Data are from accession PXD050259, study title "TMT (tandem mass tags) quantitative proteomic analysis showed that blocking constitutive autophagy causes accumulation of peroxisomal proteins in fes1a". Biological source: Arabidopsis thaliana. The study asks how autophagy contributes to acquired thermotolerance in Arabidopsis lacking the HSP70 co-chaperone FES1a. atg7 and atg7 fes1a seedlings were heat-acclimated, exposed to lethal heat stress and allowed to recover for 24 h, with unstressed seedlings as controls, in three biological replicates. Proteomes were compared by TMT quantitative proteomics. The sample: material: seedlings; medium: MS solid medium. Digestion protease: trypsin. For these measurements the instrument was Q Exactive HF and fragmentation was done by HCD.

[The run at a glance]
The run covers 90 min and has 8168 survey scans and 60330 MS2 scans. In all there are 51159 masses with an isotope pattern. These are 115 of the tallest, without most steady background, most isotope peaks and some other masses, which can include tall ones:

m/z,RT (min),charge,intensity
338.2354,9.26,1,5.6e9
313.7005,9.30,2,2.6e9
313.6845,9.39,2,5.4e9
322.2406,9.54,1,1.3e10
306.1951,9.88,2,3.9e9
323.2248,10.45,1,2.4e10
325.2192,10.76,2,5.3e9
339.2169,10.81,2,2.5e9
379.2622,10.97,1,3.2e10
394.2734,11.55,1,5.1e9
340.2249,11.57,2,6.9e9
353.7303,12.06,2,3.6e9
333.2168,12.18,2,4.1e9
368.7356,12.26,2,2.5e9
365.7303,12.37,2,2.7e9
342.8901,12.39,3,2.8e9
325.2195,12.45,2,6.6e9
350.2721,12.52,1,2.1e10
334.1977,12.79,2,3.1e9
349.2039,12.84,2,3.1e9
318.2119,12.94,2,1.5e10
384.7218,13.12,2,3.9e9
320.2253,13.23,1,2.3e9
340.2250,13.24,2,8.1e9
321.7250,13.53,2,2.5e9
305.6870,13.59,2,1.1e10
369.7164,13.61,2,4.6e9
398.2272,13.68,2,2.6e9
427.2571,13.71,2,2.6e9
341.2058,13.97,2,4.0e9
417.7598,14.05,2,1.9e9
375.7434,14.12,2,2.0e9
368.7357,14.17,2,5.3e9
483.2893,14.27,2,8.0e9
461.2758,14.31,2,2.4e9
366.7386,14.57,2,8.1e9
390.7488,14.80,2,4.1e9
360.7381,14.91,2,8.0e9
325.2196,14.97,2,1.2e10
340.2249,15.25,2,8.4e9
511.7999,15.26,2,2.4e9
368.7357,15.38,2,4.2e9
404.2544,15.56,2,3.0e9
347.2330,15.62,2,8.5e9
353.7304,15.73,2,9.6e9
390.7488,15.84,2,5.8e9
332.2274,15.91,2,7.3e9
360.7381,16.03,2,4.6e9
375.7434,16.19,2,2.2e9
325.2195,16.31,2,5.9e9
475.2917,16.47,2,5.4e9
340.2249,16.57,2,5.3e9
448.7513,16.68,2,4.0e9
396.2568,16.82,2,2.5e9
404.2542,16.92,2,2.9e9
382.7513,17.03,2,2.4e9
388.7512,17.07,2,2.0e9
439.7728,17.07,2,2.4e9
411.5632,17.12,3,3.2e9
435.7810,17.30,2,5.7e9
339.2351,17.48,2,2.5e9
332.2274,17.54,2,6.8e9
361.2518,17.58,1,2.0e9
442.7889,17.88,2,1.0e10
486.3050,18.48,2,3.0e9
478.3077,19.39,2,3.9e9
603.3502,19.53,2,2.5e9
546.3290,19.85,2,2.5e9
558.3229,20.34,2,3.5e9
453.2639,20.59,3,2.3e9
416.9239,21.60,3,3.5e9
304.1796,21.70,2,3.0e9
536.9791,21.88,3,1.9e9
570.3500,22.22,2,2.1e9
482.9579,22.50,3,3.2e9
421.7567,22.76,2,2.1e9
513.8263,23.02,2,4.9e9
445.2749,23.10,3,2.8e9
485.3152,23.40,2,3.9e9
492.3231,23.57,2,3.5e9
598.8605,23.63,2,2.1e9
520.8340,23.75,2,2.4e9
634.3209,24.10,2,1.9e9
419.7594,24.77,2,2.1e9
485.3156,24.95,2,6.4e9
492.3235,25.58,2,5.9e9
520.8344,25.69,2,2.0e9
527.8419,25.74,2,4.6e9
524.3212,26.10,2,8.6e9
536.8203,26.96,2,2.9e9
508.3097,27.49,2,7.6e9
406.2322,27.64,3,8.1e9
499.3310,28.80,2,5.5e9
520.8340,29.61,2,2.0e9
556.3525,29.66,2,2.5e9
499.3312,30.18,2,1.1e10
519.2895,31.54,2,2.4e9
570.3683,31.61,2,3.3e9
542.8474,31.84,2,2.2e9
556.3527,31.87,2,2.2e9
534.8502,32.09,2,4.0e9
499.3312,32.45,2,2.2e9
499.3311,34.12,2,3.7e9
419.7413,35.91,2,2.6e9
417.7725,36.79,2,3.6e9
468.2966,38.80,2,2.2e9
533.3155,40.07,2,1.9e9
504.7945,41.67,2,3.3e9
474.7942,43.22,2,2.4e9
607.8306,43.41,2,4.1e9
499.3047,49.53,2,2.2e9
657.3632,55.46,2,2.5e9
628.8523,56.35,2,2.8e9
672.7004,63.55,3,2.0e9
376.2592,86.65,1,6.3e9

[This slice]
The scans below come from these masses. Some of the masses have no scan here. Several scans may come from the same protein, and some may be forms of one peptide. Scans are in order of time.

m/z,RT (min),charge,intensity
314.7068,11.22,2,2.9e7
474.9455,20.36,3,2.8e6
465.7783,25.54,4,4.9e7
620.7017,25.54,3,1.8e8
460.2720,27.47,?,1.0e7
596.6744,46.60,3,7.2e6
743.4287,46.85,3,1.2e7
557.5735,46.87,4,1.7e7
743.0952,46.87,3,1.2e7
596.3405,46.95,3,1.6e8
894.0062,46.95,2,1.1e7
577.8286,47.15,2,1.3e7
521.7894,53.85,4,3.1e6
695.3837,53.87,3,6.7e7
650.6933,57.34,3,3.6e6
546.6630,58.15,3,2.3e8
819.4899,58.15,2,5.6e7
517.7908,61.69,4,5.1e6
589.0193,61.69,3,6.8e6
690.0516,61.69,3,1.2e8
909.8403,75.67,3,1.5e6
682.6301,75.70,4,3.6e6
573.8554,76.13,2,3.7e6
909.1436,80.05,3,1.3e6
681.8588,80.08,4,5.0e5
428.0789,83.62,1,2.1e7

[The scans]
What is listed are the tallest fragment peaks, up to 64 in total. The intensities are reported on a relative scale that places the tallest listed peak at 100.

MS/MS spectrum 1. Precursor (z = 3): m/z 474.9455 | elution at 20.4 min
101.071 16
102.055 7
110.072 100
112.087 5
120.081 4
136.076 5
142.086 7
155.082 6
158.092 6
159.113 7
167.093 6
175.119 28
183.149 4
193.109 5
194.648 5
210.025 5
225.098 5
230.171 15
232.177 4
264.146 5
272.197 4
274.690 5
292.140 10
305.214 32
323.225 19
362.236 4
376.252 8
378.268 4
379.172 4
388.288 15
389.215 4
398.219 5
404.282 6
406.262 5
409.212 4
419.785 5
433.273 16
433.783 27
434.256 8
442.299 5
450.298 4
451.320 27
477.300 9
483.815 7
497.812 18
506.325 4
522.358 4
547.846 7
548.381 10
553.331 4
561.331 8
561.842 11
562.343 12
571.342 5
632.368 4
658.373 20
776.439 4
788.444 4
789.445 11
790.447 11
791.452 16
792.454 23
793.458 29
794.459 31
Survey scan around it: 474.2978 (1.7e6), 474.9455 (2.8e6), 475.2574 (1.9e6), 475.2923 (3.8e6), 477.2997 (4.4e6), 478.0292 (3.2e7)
Top hit: [TMTpro]-QQAENPK[TMTpro] [very likely, 90%]
Peak annotations:
101.071	Q immonium
102.055	E immonium
274.690	y2++
305.214	tag ion
433.273	b1
451.320	y1
561.331	b2
632.368	b3
791.452	y4

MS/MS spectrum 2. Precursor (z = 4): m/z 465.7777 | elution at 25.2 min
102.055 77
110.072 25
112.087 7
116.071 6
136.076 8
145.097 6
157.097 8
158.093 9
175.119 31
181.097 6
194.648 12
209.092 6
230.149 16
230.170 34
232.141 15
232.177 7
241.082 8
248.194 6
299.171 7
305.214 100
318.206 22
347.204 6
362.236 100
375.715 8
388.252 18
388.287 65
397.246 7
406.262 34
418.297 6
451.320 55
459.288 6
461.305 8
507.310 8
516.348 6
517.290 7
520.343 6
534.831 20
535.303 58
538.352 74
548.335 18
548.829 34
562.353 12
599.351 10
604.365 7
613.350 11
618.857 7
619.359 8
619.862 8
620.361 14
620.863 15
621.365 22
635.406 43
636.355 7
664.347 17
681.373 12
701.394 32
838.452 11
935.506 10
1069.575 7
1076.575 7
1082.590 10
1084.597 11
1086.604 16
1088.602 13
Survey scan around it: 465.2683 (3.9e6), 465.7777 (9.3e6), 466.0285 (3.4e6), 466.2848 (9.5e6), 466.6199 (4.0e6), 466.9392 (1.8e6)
Top hit: [TMTpro]-TEEK[TMTpro]EPSK[TMTpro] [near certain, 99%]
Peak annotations:
102.055	E immonium
305.214	tag ion
318.206	y3++
406.262	b1
451.320	y1
507.310	a2
517.290	b2-H2O
520.343	y2-H2O
535.303	b2
538.352	y2
548.829	b4++
613.350	b5++
635.406	y3
636.355	a3
664.347	b3

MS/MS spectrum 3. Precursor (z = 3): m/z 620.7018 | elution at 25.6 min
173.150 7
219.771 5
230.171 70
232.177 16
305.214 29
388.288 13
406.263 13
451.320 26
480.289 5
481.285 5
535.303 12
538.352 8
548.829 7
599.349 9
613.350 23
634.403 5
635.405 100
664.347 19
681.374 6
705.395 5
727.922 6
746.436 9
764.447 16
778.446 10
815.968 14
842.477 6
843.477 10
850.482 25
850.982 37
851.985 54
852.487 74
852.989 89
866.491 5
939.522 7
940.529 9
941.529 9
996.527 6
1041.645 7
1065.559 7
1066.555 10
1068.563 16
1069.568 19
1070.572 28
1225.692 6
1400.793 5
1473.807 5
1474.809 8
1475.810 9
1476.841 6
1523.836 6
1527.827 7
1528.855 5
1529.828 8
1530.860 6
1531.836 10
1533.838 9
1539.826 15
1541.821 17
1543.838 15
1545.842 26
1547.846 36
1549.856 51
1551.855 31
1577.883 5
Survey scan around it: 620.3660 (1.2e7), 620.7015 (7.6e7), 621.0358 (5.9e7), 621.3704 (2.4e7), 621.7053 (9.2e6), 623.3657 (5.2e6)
Same neutral mass as scan 2, at another charge and at about the same time. The peaks in common include scan 2's b1, b2, b3, b4++, b5++, y1, y2 and y3.
Top hit: [TMTpro]-TEEK[TMTpro]EPSK[TMTpro] [near certain, 99%]
Peak annotations:
305.214	tag ion
406.263	b1
451.320	y1
535.303	b2
538.352	y2
548.829	b4++
613.350	b5++
635.405	y3
664.347	b3
705.395	b7++
727.922	y7++
746.436	y4-H2O
764.447	y4
1225.692	b5

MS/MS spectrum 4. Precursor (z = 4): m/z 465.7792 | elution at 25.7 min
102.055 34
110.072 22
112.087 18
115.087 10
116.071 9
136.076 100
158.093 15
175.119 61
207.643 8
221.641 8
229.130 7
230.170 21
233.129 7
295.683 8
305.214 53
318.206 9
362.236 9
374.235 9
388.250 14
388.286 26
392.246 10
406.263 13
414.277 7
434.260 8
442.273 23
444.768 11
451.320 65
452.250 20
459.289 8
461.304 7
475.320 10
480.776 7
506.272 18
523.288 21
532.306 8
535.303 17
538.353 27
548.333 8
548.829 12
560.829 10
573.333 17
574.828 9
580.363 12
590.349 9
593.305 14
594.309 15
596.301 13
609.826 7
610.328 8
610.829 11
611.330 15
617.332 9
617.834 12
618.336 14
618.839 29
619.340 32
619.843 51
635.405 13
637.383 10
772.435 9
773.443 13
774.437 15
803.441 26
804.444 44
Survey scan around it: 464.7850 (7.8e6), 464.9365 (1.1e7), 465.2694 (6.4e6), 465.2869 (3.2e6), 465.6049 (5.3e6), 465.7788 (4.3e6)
Same neutral mass as scan 3, at another charge and at about the same time. Recurring here: that scan's b1, b2, b4++, y1, y2 and y3.
Top hit: [TMTpro]-TEEK[TMTpro]EPSK[TMTpro] [very likely, 90%]
Peak annotations:
102.055	E immonium
305.214	tag ion
318.206	y3++
406.263	b1
451.320	y1
535.303	b2
538.353	y2
548.829	b4++
635.405	y3

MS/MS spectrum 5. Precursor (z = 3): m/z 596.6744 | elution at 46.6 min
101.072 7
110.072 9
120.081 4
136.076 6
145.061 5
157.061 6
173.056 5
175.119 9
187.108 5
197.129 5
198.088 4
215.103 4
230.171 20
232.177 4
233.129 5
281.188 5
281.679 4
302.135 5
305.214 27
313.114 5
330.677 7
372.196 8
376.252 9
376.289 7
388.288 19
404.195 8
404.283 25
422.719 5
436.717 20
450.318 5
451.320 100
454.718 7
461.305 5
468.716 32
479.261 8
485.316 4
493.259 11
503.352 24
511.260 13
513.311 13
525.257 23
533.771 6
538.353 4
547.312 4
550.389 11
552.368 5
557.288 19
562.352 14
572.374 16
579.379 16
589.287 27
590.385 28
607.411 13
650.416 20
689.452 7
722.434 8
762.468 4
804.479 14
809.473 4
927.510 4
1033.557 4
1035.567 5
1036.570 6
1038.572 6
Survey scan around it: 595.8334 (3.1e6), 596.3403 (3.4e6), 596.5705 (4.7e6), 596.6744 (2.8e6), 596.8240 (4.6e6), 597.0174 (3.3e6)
Top hit: [TMTpro]-VVSVDSSSDGVK[TMTpro] isolated at M+1 [near certain, 99%]
Peak annotations:
302.135	int(SVD)
305.214	tag ion
376.289	a1
404.283	b1
451.320	y1
503.352	b2
550.389	y2
572.374	b3-H2O
590.385	b3
607.411	y3
689.452	b4
722.434	y4
804.479	b5
809.473	y5

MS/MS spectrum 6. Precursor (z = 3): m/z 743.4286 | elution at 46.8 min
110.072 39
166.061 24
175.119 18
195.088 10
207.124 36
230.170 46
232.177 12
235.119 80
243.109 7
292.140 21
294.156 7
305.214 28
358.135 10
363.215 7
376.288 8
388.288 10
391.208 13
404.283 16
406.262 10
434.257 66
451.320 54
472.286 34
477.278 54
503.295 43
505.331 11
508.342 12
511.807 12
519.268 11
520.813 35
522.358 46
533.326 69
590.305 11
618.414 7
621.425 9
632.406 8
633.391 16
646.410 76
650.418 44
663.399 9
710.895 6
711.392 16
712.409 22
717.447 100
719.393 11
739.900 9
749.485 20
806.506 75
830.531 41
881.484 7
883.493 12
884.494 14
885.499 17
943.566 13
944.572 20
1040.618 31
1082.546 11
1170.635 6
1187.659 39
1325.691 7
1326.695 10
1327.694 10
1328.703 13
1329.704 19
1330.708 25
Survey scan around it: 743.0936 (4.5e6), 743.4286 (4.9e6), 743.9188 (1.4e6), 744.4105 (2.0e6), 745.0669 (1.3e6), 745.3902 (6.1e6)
Top hit: [TMTpro]-EVIAINQDPHGVQAK[TMTpro] isolated at M+1 [near certain, 99%]
Peak annotations:
110.072	H immonium
195.088	int(HG)
207.124	int(PH-CO)
235.119	int(PH)
243.109	int(NQ)
292.140	int(PHG)
294.156	int(HGV)
305.214	tag ion
358.135	int(NQD)
391.208	int(PHGV)
406.262	a1
434.257	b1
451.320	y1
472.286	y6++
505.331	a2
519.268	int(PHGVQ)
520.813	y7++
522.358	y2
533.326	b2
590.305	int(PHGVQA)
618.414	a3
632.406	y3-H2O
633.391	y3-NH3
646.410	b3
650.418	y3
711.392	b10++
717.447	b4
739.900	b11++
749.485	y4
806.506	y5
830.531	b5
943.566	y6
944.572	b6
1040.618	y7
1170.635	b8-NH3
1187.659	b8

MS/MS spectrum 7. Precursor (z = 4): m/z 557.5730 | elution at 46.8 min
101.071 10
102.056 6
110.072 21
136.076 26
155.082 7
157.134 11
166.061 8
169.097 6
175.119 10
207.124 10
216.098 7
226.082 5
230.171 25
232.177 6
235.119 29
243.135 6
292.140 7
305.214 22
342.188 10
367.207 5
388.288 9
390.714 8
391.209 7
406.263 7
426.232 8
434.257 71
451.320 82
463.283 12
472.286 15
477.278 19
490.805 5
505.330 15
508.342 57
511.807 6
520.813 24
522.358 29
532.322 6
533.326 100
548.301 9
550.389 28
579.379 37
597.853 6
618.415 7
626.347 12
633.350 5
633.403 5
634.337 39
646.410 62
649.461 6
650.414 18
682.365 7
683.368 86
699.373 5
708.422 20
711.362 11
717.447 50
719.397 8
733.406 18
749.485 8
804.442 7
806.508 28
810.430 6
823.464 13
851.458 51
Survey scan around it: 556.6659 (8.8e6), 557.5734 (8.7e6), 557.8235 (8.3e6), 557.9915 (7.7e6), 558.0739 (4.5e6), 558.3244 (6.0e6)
Top hit: [TMTpro]-EVIAINQDPHGVQAK[TMTpro] [near certain, 99%]
Peak annotations:
101.071	Q immonium
102.056	E immonium
110.072	H immonium
207.124	int(PH-CO)
235.119	int(PH)
292.140	int(PHG)
305.214	tag ion
391.209	int(PHGV)
406.263	a1
434.257	b1
451.320	y1
472.286	y6++
505.330	a2
520.813	y7++
522.358	y2
533.326	b2
618.415	a3
633.350	y9-H2O++
646.410	b3
650.414	y3
699.373	y10++
717.447	b4
749.485	y4
806.508	y5
Likely interfering peptide: [TMTpro]-GTYGPAIEAGK[TMTpro] (3+, m/z 557.99): b2 463.283, y2 508.342, y3 579.379, b3 626.347, b4 683.368, y4 708.422, b6 851.458

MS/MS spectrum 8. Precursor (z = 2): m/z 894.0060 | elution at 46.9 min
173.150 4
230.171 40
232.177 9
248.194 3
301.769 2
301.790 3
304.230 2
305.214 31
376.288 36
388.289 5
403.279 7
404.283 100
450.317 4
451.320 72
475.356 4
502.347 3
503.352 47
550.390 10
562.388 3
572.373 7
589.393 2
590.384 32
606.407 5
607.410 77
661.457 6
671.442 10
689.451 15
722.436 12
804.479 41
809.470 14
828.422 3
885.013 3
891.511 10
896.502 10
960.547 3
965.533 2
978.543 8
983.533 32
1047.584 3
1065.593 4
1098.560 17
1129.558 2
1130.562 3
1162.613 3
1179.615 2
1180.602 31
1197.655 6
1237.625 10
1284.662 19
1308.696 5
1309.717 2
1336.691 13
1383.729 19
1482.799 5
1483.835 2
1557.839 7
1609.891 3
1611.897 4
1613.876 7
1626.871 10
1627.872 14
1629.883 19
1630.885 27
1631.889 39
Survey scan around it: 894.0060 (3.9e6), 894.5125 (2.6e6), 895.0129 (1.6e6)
Top hit: [TMTpro]-VVSVDSSSDGVK[TMTpro] [near certain, 99%]
Peak annotations:
305.214	tag ion
376.288	a1
404.283	b1
451.320	y1
475.356	a2
503.352	b2
550.390	y2
562.388	a3
572.373	b3-H2O
590.384	b3
607.410	y3
661.457	a4
671.442	b4-H2O
689.451	b4
722.436	y4
804.479	b5
809.470	y5
891.511	b6
896.502	y6
978.543	b7
983.533	y7
1098.560	y8
1179.615	y9-H2O
1180.602	b9
1237.625	b10
1284.662	y10
1308.696	a11
1336.691	b11
1383.729	y11

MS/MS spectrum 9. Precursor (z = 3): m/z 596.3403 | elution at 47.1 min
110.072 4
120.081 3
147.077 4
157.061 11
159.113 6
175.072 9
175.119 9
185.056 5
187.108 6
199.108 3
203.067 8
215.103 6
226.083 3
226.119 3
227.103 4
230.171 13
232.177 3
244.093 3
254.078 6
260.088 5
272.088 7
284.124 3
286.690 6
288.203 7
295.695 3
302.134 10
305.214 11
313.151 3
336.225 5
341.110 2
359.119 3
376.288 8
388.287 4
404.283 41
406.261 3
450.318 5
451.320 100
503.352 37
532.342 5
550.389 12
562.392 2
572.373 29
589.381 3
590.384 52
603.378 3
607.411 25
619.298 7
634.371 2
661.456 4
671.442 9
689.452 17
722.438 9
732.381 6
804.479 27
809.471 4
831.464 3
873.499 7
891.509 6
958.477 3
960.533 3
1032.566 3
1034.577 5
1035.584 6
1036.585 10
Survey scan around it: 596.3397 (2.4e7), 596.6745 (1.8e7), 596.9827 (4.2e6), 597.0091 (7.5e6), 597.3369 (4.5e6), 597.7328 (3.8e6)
The same neutral mass as scan 8, at another charge and at about the same time. Shared peaks include that scan's b4, b5, b6, y1, y2, y3, y4 and y5.
Top hit: [TMTpro]-VVSVDSSSDGVK[TMTpro] [near certain, 99%]
Peak annotations:
147.077	int(SS-CO)
157.061	int(SS-H2O)
159.113	int(VS-CO)
175.072	int(SS)
185.056	int(DS-H2O)
187.108	int(VS)
203.067	int(DS)
215.103	int(VD)
260.088	int(SDG)
284.124	int(SVD-H2O)
295.695	y3-NH3++
302.134	int(SVD)
305.214	tag ion
376.288	a1
404.283	b1
451.320	y1
503.352	b2
550.389	y2
562.392	a3
572.373	b3-H2O
590.384	b3
607.411	y3
661.456	a4
671.442	b4-H2O
689.452	b4
722.438	y4
804.479	b5
809.471	y5
873.499	b6-H2O
891.509	b6
960.533	b7-H2O
Likely interfering peptide: [TMTpro]-GLGAGGNPEIGMNAAR (3+, m/z 596.98): y1 175.119, b3 532.342, b4 603.378, y6 619.298, y7 732.381, b7 831.464, y9 958.477

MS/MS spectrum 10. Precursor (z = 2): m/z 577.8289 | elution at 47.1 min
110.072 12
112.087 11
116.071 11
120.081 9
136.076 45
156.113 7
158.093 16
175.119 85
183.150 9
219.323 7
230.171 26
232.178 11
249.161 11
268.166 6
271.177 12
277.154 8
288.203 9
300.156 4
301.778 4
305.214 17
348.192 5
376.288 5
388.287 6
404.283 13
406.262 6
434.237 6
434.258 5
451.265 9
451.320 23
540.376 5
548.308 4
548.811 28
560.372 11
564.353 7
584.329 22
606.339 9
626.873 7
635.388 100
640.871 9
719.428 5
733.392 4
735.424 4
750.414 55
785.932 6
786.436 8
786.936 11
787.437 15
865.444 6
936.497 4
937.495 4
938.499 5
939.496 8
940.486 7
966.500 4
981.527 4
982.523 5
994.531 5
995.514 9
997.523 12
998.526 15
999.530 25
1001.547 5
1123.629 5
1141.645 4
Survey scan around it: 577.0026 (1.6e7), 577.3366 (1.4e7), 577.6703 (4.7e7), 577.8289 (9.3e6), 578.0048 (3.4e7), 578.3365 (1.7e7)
Top hit: [TMTpro]-TAELNFR [long shot, 35%]
Peak annotations:
112.087	R-NH3 immonium
120.081	F immonium
158.093	y1-NH3
175.119	y1
305.214	tag ion
406.262	b1
606.339	b3
719.428	b4
Likely interfering peptide: [TMTpro]-EK[TMTpro]DDALYLR (3+, m/z 577.67): y2 288.203, y3 451.265, y4 564.353, y5 635.388, y6 750.414, y7 865.444

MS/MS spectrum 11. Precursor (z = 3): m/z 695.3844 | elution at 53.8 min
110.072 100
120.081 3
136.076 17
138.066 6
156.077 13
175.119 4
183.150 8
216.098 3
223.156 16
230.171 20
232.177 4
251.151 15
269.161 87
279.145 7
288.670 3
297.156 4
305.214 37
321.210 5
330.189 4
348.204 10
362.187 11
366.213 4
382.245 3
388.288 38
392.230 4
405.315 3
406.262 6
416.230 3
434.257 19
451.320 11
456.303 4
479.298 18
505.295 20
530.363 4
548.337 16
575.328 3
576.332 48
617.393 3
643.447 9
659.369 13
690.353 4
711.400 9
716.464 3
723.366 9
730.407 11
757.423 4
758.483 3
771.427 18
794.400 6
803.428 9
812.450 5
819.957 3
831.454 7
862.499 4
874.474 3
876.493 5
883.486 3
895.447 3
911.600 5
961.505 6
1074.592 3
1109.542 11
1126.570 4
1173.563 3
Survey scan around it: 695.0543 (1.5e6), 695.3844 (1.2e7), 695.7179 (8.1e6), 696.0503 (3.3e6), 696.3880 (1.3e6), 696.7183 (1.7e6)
Top hit: [TMTpro]-EAAM[Oxidation]ATYDK[TMTpro]PIHI [near certain, 99%]
Peak annotations:
110.072	H immonium
136.076	Y immonium
251.151	y2-H2O
269.161	y2
305.214	tag ion
348.204	int(PIH)
382.245	y3
406.262	a1
434.257	b1
456.303	y5++
479.298	y4
505.295	b2
530.363	int(K[TMTpro]P)
548.337	a3
576.332	b3
643.447	int(K[TMTpro]PI)
659.369	b4-CH4SO
711.400	int(YDK[TMTpro])
723.366	b4
730.407	b5-CH4SO
794.400	b5
803.428	b9++
812.450	int(TYDK[TMTpro])
831.454	b6-CH4SO
895.447	b6
911.600	y5
1109.542	b8-CH4SO

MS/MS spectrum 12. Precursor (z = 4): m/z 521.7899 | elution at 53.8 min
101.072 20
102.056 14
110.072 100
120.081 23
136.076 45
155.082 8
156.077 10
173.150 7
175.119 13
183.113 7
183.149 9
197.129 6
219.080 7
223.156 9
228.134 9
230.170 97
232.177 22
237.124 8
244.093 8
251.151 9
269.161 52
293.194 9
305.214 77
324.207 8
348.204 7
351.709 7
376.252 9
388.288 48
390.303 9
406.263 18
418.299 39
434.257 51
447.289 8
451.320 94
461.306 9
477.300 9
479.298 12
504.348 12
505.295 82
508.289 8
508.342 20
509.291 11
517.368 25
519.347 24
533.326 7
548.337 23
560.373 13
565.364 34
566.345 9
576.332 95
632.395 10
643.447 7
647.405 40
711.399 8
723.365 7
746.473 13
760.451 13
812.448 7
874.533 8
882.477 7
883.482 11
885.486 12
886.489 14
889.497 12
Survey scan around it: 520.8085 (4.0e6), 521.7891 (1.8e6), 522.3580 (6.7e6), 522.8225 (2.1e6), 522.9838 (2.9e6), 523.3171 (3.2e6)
The same neutral mass as scan 11, in a different charge state and at about the same time. The peaks in common include scan 11's b1, b2, b3, b4, y2 and y4.
Top hit: [TMTpro]-EAAM[Oxidation]ATYDK[TMTpro]PIHI [near certain, 99%]
Peak annotations:
102.056	E immonium
110.072	H immonium
136.076	Y immonium
251.151	y2-H2O
269.161	y2
305.214	tag ion
348.204	int(PIH)
406.263	a1
434.257	b1
477.300	a2
479.298	y4
505.295	b2
548.337	a3
576.332	b3
643.447	int(K[TMTpro]PI)
711.399	int(YDK[TMTpro])
723.365	b4
812.448	int(TYDK[TMTpro])

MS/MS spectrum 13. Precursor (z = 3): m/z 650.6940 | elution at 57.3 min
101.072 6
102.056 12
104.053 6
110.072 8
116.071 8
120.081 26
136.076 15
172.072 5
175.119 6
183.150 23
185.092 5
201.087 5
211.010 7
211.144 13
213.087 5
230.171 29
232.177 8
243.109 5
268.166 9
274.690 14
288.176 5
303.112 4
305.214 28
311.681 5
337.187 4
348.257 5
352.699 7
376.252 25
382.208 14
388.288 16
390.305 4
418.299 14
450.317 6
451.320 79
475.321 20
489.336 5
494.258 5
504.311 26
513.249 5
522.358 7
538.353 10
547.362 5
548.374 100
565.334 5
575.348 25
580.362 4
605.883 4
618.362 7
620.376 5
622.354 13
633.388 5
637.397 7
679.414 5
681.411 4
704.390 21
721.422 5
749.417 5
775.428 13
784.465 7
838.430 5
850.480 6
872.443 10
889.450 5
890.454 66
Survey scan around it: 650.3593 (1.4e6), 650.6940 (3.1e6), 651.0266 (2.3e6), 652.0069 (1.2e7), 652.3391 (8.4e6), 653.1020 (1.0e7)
Top hit: [TMTpro]-AQAEADPLGNMPK[TMTpro] [near certain, 99%]
Peak annotations:
101.072	Q immonium
102.056	E immonium
104.053	M immonium
172.072	int(GN)
183.150	int(PL-CO)
185.092	int(DP-CO)
201.087	int(AE)
211.144	int(PL)
213.087	int(DP)
268.166	int(PLG)
274.690	y2++
303.112	int(GNM)
305.214	tag ion
348.257	a1
376.252	b1
382.208	int(PLGN)
451.320	y1
504.311	b2
513.249	int(PLGNM)
548.374	y2
575.348	b3
679.414	y3
704.390	b4
775.428	b5
850.480	y5
872.443	b6-H2O
890.454	b6

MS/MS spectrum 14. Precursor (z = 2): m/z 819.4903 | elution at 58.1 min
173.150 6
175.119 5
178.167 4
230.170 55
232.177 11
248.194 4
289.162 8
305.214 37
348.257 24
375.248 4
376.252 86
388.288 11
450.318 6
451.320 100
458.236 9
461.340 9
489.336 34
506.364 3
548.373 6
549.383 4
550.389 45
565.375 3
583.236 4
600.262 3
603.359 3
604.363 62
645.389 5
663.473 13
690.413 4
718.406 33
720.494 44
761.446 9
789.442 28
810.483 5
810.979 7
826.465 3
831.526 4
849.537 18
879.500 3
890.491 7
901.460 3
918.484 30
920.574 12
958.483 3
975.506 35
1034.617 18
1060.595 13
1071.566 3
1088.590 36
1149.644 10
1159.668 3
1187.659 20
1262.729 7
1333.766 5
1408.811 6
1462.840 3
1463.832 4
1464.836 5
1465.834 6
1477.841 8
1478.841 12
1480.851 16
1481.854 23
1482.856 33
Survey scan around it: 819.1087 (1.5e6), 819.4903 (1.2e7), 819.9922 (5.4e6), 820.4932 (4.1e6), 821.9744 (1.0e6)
Top hit: [TMTpro]-AIDNAEGLVK[TMTpro] [near certain, 99%]
Peak annotations:
305.214	tag ion
348.257	a1
376.252	b1
451.320	y1
461.340	a2
489.336	b2
550.389	y2
604.363	b3
663.473	y3
690.413	a4
718.406	b4
720.494	y4
761.446	a5
789.442	b5
810.483	parent-H2O++
810.979	parent-NH3++
831.526	y5-H2O
849.537	y5
890.491	a6
901.460	b6-NH3
918.484	b6
920.574	y6
958.483	b7-NH3
975.506	b7
1034.617	y7
1060.595	a8
1071.566	b8-NH3
1088.590	b8
1149.644	y8
1159.668	a9
1187.659	b9
1262.729	y9

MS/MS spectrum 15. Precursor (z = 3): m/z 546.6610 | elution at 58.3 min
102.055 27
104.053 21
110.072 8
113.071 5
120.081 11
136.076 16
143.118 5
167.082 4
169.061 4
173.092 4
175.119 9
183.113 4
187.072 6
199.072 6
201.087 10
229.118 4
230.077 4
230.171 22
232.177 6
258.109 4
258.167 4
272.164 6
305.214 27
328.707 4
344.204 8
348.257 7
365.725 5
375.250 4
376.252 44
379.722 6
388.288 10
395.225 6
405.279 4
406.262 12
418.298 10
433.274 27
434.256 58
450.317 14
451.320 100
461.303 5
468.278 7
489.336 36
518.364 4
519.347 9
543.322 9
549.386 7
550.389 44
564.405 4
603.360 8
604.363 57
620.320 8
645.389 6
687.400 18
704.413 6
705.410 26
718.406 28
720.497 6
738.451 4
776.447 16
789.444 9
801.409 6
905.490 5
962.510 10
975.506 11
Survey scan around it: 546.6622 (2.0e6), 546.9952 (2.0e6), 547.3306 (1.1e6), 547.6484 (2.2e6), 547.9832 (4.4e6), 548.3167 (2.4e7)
Same neutral mass as scan 14, in a different charge state and at about the same time. Shared peaks include scan 14's b2, b3, b4, b5, b7, y1, y2 and y4.
Top hit: [TMTpro]-AIDNAEGLVK[TMTpro] [near certain, 99%]
Peak annotations:
102.055	E immonium
258.109	int(AEG)
305.214	tag ion
348.257	a1
376.252	b1
451.320	y1
489.336	b2
550.389	y2
604.363	b3
718.406	b4
720.497	y4
789.444	b5
975.506	b7

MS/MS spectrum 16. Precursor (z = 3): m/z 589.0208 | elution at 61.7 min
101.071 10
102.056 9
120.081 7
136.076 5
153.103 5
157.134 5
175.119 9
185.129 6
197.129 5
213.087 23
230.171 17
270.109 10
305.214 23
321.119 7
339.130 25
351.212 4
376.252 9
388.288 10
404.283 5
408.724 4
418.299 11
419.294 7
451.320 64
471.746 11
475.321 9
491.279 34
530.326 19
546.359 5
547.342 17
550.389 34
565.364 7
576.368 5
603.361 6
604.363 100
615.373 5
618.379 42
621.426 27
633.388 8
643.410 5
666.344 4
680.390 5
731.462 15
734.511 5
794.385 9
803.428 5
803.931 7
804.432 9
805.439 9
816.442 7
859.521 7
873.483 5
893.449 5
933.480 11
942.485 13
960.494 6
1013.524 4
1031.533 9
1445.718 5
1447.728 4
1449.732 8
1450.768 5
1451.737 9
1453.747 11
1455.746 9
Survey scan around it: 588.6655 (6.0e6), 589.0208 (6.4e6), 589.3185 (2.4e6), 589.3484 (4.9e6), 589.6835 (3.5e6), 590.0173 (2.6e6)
Top hit: [TMTpro]-ADLPDGSALAVK[TMTpro] [very likely, 90%]
Peak annotations:
270.109	int(PDG)
305.214	tag ion
376.252	b1
451.320	y1
491.279	b2
550.389	y2
576.368	a3
604.363	b3
621.426	y3
734.511	y4
816.442	b5
942.485	b7-H2O
960.494	b7
1013.524	b8-H2O
1031.533	b8

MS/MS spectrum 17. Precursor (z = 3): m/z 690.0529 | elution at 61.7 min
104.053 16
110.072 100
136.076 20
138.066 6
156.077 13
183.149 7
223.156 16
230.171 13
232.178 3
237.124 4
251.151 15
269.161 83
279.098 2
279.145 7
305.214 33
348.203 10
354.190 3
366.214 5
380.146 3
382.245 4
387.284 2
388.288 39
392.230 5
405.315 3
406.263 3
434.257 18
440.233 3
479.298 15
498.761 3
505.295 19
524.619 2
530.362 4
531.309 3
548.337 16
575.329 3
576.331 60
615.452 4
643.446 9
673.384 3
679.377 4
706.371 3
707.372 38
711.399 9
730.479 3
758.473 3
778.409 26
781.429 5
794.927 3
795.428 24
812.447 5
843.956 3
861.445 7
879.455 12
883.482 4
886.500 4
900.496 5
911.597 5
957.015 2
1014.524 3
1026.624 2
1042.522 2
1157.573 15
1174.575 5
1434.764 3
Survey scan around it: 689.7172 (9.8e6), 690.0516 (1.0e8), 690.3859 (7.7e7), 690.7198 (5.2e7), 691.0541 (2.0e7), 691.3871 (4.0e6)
Relative to scan 12, this peptide measures about 15.99 Da lighter. Recurring here: that scan's b1, b2, b3, y2 and y4. Shifted by that mass: scan 12's b4 to 707.372.
Top hit: [TMTpro]-EAAMATYDK[TMTpro]PIHI [near certain, 99%]
Peak annotations:
104.053	M immonium
110.072	H immonium
136.076	Y immonium
251.151	y2-H2O
269.161	y2
279.098	int(YD)
305.214	tag ion
348.203	int(PIH)
380.146	int(TYD)
382.245	y3
406.263	a1
434.257	b1
479.298	y4
505.295	b2
530.362	int(K[TMTpro]P)
548.337	a3
576.331	b3
643.446	int(K[TMTpro]PI)
679.377	a4
707.372	b4
711.399	int(YDK[TMTpro])
758.473	int(DK[TMTpro]PI)
778.409	b5
795.428	b9++
812.447	int(TYDK[TMTpro])
843.956	b10++
861.445	b6-H2O
879.455	b6
900.496	b11++
911.597	y5
1014.524	a7
1026.624	y6
1042.522	b7

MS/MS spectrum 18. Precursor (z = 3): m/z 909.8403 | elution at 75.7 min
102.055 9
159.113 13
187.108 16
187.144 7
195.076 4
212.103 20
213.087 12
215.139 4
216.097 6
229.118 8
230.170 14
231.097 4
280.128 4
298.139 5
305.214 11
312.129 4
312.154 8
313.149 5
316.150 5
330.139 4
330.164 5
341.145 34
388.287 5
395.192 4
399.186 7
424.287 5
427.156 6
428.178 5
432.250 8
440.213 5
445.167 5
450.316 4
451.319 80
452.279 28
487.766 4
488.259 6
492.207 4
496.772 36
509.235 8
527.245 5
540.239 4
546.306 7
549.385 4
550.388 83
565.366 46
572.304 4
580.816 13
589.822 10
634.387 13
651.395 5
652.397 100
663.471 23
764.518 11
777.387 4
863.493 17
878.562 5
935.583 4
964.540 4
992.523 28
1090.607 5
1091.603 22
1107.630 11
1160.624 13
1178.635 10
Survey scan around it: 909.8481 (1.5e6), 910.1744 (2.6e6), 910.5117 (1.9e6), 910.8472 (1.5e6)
Top hit: [TMTpro]-FISPNEVSVETIDGGNTIVK[TMTpro] [near certain, 99%]
Peak annotations:
102.055	E immonium
159.113	int(VS-CO)
187.108	int(VS)
187.144	int(TI-CO)
212.103	int(PN)
213.087	int(ET-H2O)
215.139	int(TI)
216.097	int(NT)
229.118	int(EV)
231.097	int(ET)
298.139	int(EVS-H2O)
305.214	tag ion
312.154	int(VET-H2O)
316.150	int(EVS)
330.139	int(GGNT)
330.164	int(VET)
341.145	int(PNE)
424.287	a1
428.178	int(SPNE)
440.213	int(PNEV)
451.319	y1
452.279	b1
527.245	int(PNEVS)
550.388	y2
565.366	b2
634.387	b3-H2O
652.397	b3
663.471	y3
764.518	y4
863.493	b5
878.562	y5
935.583	y6
1090.607	y8-NH3
1091.603	b7
1107.630	y8
1160.624	b8-H2O
1178.635	b8

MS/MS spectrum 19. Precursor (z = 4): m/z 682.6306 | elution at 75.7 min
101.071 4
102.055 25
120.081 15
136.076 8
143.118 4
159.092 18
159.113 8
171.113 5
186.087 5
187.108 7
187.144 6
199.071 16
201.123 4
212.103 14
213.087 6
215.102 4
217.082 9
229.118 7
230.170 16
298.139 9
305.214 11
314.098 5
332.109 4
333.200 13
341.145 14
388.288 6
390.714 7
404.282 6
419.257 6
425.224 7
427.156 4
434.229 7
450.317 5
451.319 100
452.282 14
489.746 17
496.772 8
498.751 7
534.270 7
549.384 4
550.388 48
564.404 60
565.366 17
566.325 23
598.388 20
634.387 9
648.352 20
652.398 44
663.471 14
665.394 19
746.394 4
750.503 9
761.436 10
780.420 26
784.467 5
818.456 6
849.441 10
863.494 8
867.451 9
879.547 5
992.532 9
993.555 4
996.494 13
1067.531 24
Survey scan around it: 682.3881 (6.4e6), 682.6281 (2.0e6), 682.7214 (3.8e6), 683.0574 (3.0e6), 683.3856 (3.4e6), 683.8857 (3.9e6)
Same neutral mass as scan 18, at another charge and at about the same time. Shared peaks include scan 18's b1, b2, b3, b5, y1, y2 and y3.
Top hit: [TMTpro]-FISPNEVSVETIDGGNTIVK[TMTpro] [very likely, 90%]
Peak annotations:
102.055	E immonium
120.081	F immonium
305.214	tag ion
341.145	int(PNE)
451.319	y1
452.282	b1
550.388	y2
565.366	b2
634.387	b3-H2O
652.398	b3
663.471	y3
863.494	b5
992.532	b6
Likely interfering peptide: [TMTpro]-NFVDSEAVESVLK[TMTpro] (3+, m/z 682.38): y2 564.404, b2 566.325, b3 665.394, y4 750.503, b4 780.420, b5 867.451, y5 879.547, b6 996.494, b7 1067.531

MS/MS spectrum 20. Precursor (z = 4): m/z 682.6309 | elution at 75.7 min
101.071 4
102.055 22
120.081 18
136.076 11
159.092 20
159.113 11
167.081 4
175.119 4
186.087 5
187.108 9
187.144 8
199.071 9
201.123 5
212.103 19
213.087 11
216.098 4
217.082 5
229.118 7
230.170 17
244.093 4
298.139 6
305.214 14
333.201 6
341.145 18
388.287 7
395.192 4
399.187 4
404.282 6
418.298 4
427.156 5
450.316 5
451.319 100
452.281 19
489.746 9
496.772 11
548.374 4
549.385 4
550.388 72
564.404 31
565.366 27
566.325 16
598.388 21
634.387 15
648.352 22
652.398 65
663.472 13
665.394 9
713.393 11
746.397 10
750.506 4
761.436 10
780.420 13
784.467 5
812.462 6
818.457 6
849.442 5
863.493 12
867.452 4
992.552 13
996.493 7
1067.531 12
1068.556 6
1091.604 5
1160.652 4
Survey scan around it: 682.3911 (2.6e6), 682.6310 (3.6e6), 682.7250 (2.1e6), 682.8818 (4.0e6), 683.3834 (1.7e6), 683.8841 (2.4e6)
Same precursor as scan 19 and at about the same time. Recurring here: scan 19's b1, b2, b3, b5, y1, y2 and y3.
Top hit: [TMTpro]-FISPNEVSVETIDGGNTIVK[TMTpro] [very likely, 90%]
Peak annotations:
102.055	E immonium
120.081	F immonium
159.113	int(VS-CO)
187.108	int(VS)
201.123	int(IS)
212.103	int(PN)
216.098	int(NT)
229.118	int(EV)
244.093	int(NE)
305.214	tag ion
341.145	int(PNE)
451.319	y1
452.281	b1
550.388	y2
565.366	b2
634.387	b3-H2O
652.398	b3
663.472	y3
863.493	b5
1091.604	b7
Likely interfering peptide: [TMTpro]-NFVDSEAVESVLK[TMTpro] (3+, m/z 682.38): y2 564.404, b2 566.325, b3 665.394, y4 750.506, b4 780.420, b5 867.452, b6 996.493, b7 1067.531

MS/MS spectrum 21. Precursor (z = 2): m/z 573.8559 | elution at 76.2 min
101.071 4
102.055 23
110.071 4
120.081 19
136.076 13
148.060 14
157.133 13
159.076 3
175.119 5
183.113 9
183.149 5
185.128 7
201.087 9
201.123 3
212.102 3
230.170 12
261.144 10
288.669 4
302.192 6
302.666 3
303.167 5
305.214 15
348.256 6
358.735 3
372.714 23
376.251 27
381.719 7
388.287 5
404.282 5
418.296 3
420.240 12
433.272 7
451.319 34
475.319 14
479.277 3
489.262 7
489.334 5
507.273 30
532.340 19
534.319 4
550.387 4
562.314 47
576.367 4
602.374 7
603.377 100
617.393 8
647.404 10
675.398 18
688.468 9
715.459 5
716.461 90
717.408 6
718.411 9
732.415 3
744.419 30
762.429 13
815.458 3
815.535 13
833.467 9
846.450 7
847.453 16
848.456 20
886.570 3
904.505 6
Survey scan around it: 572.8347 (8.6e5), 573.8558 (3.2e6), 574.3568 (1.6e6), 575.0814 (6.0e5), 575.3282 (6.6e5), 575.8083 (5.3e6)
Top hit: [TMTpro]-AVGAIVALE [near certain, 98%]
Peak annotations:
102.055	E immonium
148.060	y1
261.144	y2
305.214	tag ion
348.256	a1
376.251	b1
475.319	b2
532.340	b3
603.377	b4
688.468	a5
716.461	b5
815.535	b6
886.570	b7

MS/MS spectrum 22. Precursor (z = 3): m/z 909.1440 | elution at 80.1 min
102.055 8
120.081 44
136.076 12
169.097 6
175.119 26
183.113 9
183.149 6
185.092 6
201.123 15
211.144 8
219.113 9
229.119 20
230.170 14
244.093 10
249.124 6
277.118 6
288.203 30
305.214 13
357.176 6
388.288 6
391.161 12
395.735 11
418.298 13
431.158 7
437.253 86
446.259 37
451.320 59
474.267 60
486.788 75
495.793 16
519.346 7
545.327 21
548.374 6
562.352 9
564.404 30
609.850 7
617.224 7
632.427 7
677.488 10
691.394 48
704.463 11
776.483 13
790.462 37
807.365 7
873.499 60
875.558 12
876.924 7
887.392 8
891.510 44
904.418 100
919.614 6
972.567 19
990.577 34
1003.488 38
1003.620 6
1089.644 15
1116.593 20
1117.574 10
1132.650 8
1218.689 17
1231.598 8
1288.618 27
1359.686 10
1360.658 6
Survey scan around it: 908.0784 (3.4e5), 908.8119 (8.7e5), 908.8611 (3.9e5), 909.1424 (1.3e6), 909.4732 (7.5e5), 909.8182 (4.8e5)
Top hit: [TMTpro]-LGSEVTVVEFAGDIVPSMDGEIR isolated at M+1 [near certain, 99%]
Peak annotations:
102.055	E immonium
120.081	F immonium
175.119	y1
183.113	int(VT-H2O)
185.092	int(PS)
201.123	int(VT)
219.113	int(FA)
229.119	int(EV)
244.093	int(AGD)
249.124	int(EF-CO)
277.118	int(EF)
288.203	y2
305.214	tag ion
357.176	int(AGDI)
391.161	int(FAGD)
418.298	b1
431.158	int(PSMD)
474.267	y4
562.352	b3
617.224	int(PSMDGE)
691.394	b4
790.462	b5
807.365	y7
873.499	b6-H2O
887.392	y8-NH3
891.510	b6
904.418	y8
972.567	b7-H2O
990.577	b7
1003.488	y9
1089.644	b8
1218.689	b9
1231.598	y11
1288.618	y12

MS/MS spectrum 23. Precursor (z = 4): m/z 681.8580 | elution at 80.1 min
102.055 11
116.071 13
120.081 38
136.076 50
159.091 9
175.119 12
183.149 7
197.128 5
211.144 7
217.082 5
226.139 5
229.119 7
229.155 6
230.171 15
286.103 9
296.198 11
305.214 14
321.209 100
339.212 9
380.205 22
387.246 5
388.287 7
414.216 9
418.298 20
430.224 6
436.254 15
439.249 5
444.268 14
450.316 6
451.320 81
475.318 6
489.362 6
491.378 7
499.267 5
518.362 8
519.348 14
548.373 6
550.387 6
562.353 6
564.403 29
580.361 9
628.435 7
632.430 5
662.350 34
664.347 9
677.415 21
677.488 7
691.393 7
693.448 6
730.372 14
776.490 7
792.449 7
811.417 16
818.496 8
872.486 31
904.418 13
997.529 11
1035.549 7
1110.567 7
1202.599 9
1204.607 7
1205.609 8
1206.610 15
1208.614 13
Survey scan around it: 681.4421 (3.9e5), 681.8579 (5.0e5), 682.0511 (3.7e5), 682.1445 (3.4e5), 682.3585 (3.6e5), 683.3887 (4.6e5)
Top hit: [TMTpro]-LGSEVTVVEFAGDIVPSMDGEIR [toss-up, 55%]
Peak annotations:
102.055	E immonium
120.081	F immonium
175.119	y1
305.214	tag ion
418.298	b1
475.318	b2
562.353	b3
691.393	b4
904.418	y8

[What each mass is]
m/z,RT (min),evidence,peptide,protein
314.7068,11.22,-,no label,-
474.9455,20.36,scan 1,[TMTpro]-QQAENPK[TMTpro],Tetratricopeptide SHNi-TPR domain-containing protein (A0A654FW96)
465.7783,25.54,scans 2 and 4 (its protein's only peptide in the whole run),[TMTpro]-TEEK[TMTpro]EPSK[TMTpro],"Ribulose bisphosphate carboxylase/oxygenase activase, chloroplastic (A0A178VW63) (rests on one peptide)"
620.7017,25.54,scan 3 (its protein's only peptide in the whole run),[TMTpro]-TEEK[TMTpro]EPSK[TMTpro],"Ribulose bisphosphate carboxylase/oxygenase activase, chloroplastic (A0A178VW63) (rests on one peptide)"
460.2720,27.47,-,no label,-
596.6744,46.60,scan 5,[TMTpro]-VVSVDSSSDGVK[TMTpro] isolated at M+1,LPD1
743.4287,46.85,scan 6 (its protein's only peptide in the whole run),[TMTpro]-EVIAINQDPHGVQAK[TMTpro] isolated at M+1,AGAL1 (rests on one peptide)
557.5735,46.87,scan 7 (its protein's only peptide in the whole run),[TMTpro]-EVIAINQDPHGVQAK[TMTpro],AGAL1 (rests on one peptide)
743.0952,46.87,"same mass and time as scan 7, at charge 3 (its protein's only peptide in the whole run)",[TMTpro]-EVIAINQDPHGVQAK[TMTpro],AGAL1 (rests on one peptide)
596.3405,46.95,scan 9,[TMTpro]-VVSVDSSSDGVK[TMTpro],LPD1
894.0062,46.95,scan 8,[TMTpro]-VVSVDSSSDGVK[TMTpro],LPD1
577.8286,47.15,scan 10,[TMTpro]-TAELNFR (only a guess),"Tetratricopeptide SHNi-TPR domain-containing protein (A0A654FW96), if the peptide is right"
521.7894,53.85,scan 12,[TMTpro]-EAAM[Oxidation]ATYDK[TMTpro]PIHI,LPD1
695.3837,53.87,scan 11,[TMTpro]-EAAM[Oxidation]ATYDK[TMTpro]PIHI,LPD1
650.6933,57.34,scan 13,[TMTpro]-AQAEADPLGNMPK[TMTpro],Tetratricopeptide SHNi-TPR domain-containing protein (A0A654FW96)
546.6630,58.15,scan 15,[TMTpro]-AIDNAEGLVK[TMTpro],LPD1
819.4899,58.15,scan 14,[TMTpro]-AIDNAEGLVK[TMTpro],LPD1
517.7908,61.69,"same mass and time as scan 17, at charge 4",[TMTpro]-EAAMATYDK[TMTpro]PIHI,LPD1
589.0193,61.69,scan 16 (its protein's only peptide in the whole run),[TMTpro]-ADLPDGSALAVK[TMTpro],At1g27190 (rests on one peptide)
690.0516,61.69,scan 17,[TMTpro]-EAAMATYDK[TMTpro]PIHI,LPD1
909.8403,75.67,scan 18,[TMTpro]-FISPNEVSVETIDGGNTIVK[TMTpro],LPD1
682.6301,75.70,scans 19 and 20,[TMTpro]-FISPNEVSVETIDGGNTIVK[TMTpro],LPD1
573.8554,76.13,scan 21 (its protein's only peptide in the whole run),[TMTpro]-AVGAIVALE,hypothetical protein (A0A7G2F6S5) (rests on one peptide)
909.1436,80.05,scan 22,[TMTpro]-LGSEVTVVEFAGDIVPSMDGEIR isolated at M+1,LPD1
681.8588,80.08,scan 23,[TMTpro]-LGSEVTVVEFAGDIVPSMDGEIR (uncertain),"LPD1, if the peptide is right"
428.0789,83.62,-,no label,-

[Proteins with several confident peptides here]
- Scans 1 and 13: 2 peptides of Tetratricopeptide SHNi-TPR domain-containing protein (At4g37210, A0A654FW96). These scans cover residues 136-148 and 381-387 of its 492 residues. Scan 10 may belong here too.
- Scans 5, 8, 9, 11, 12, 14, 15, 17, 18, 19, 20 and 22: 5 peptides of Dihydrolipoyl dehydrogenase 1, mitochondrial (LPD1, Q9M5K3). These scans cover residues 157-176, 236-258, 278-289, 430-439 and 495-507 of its 507 residues. Scan 23 may belong here too.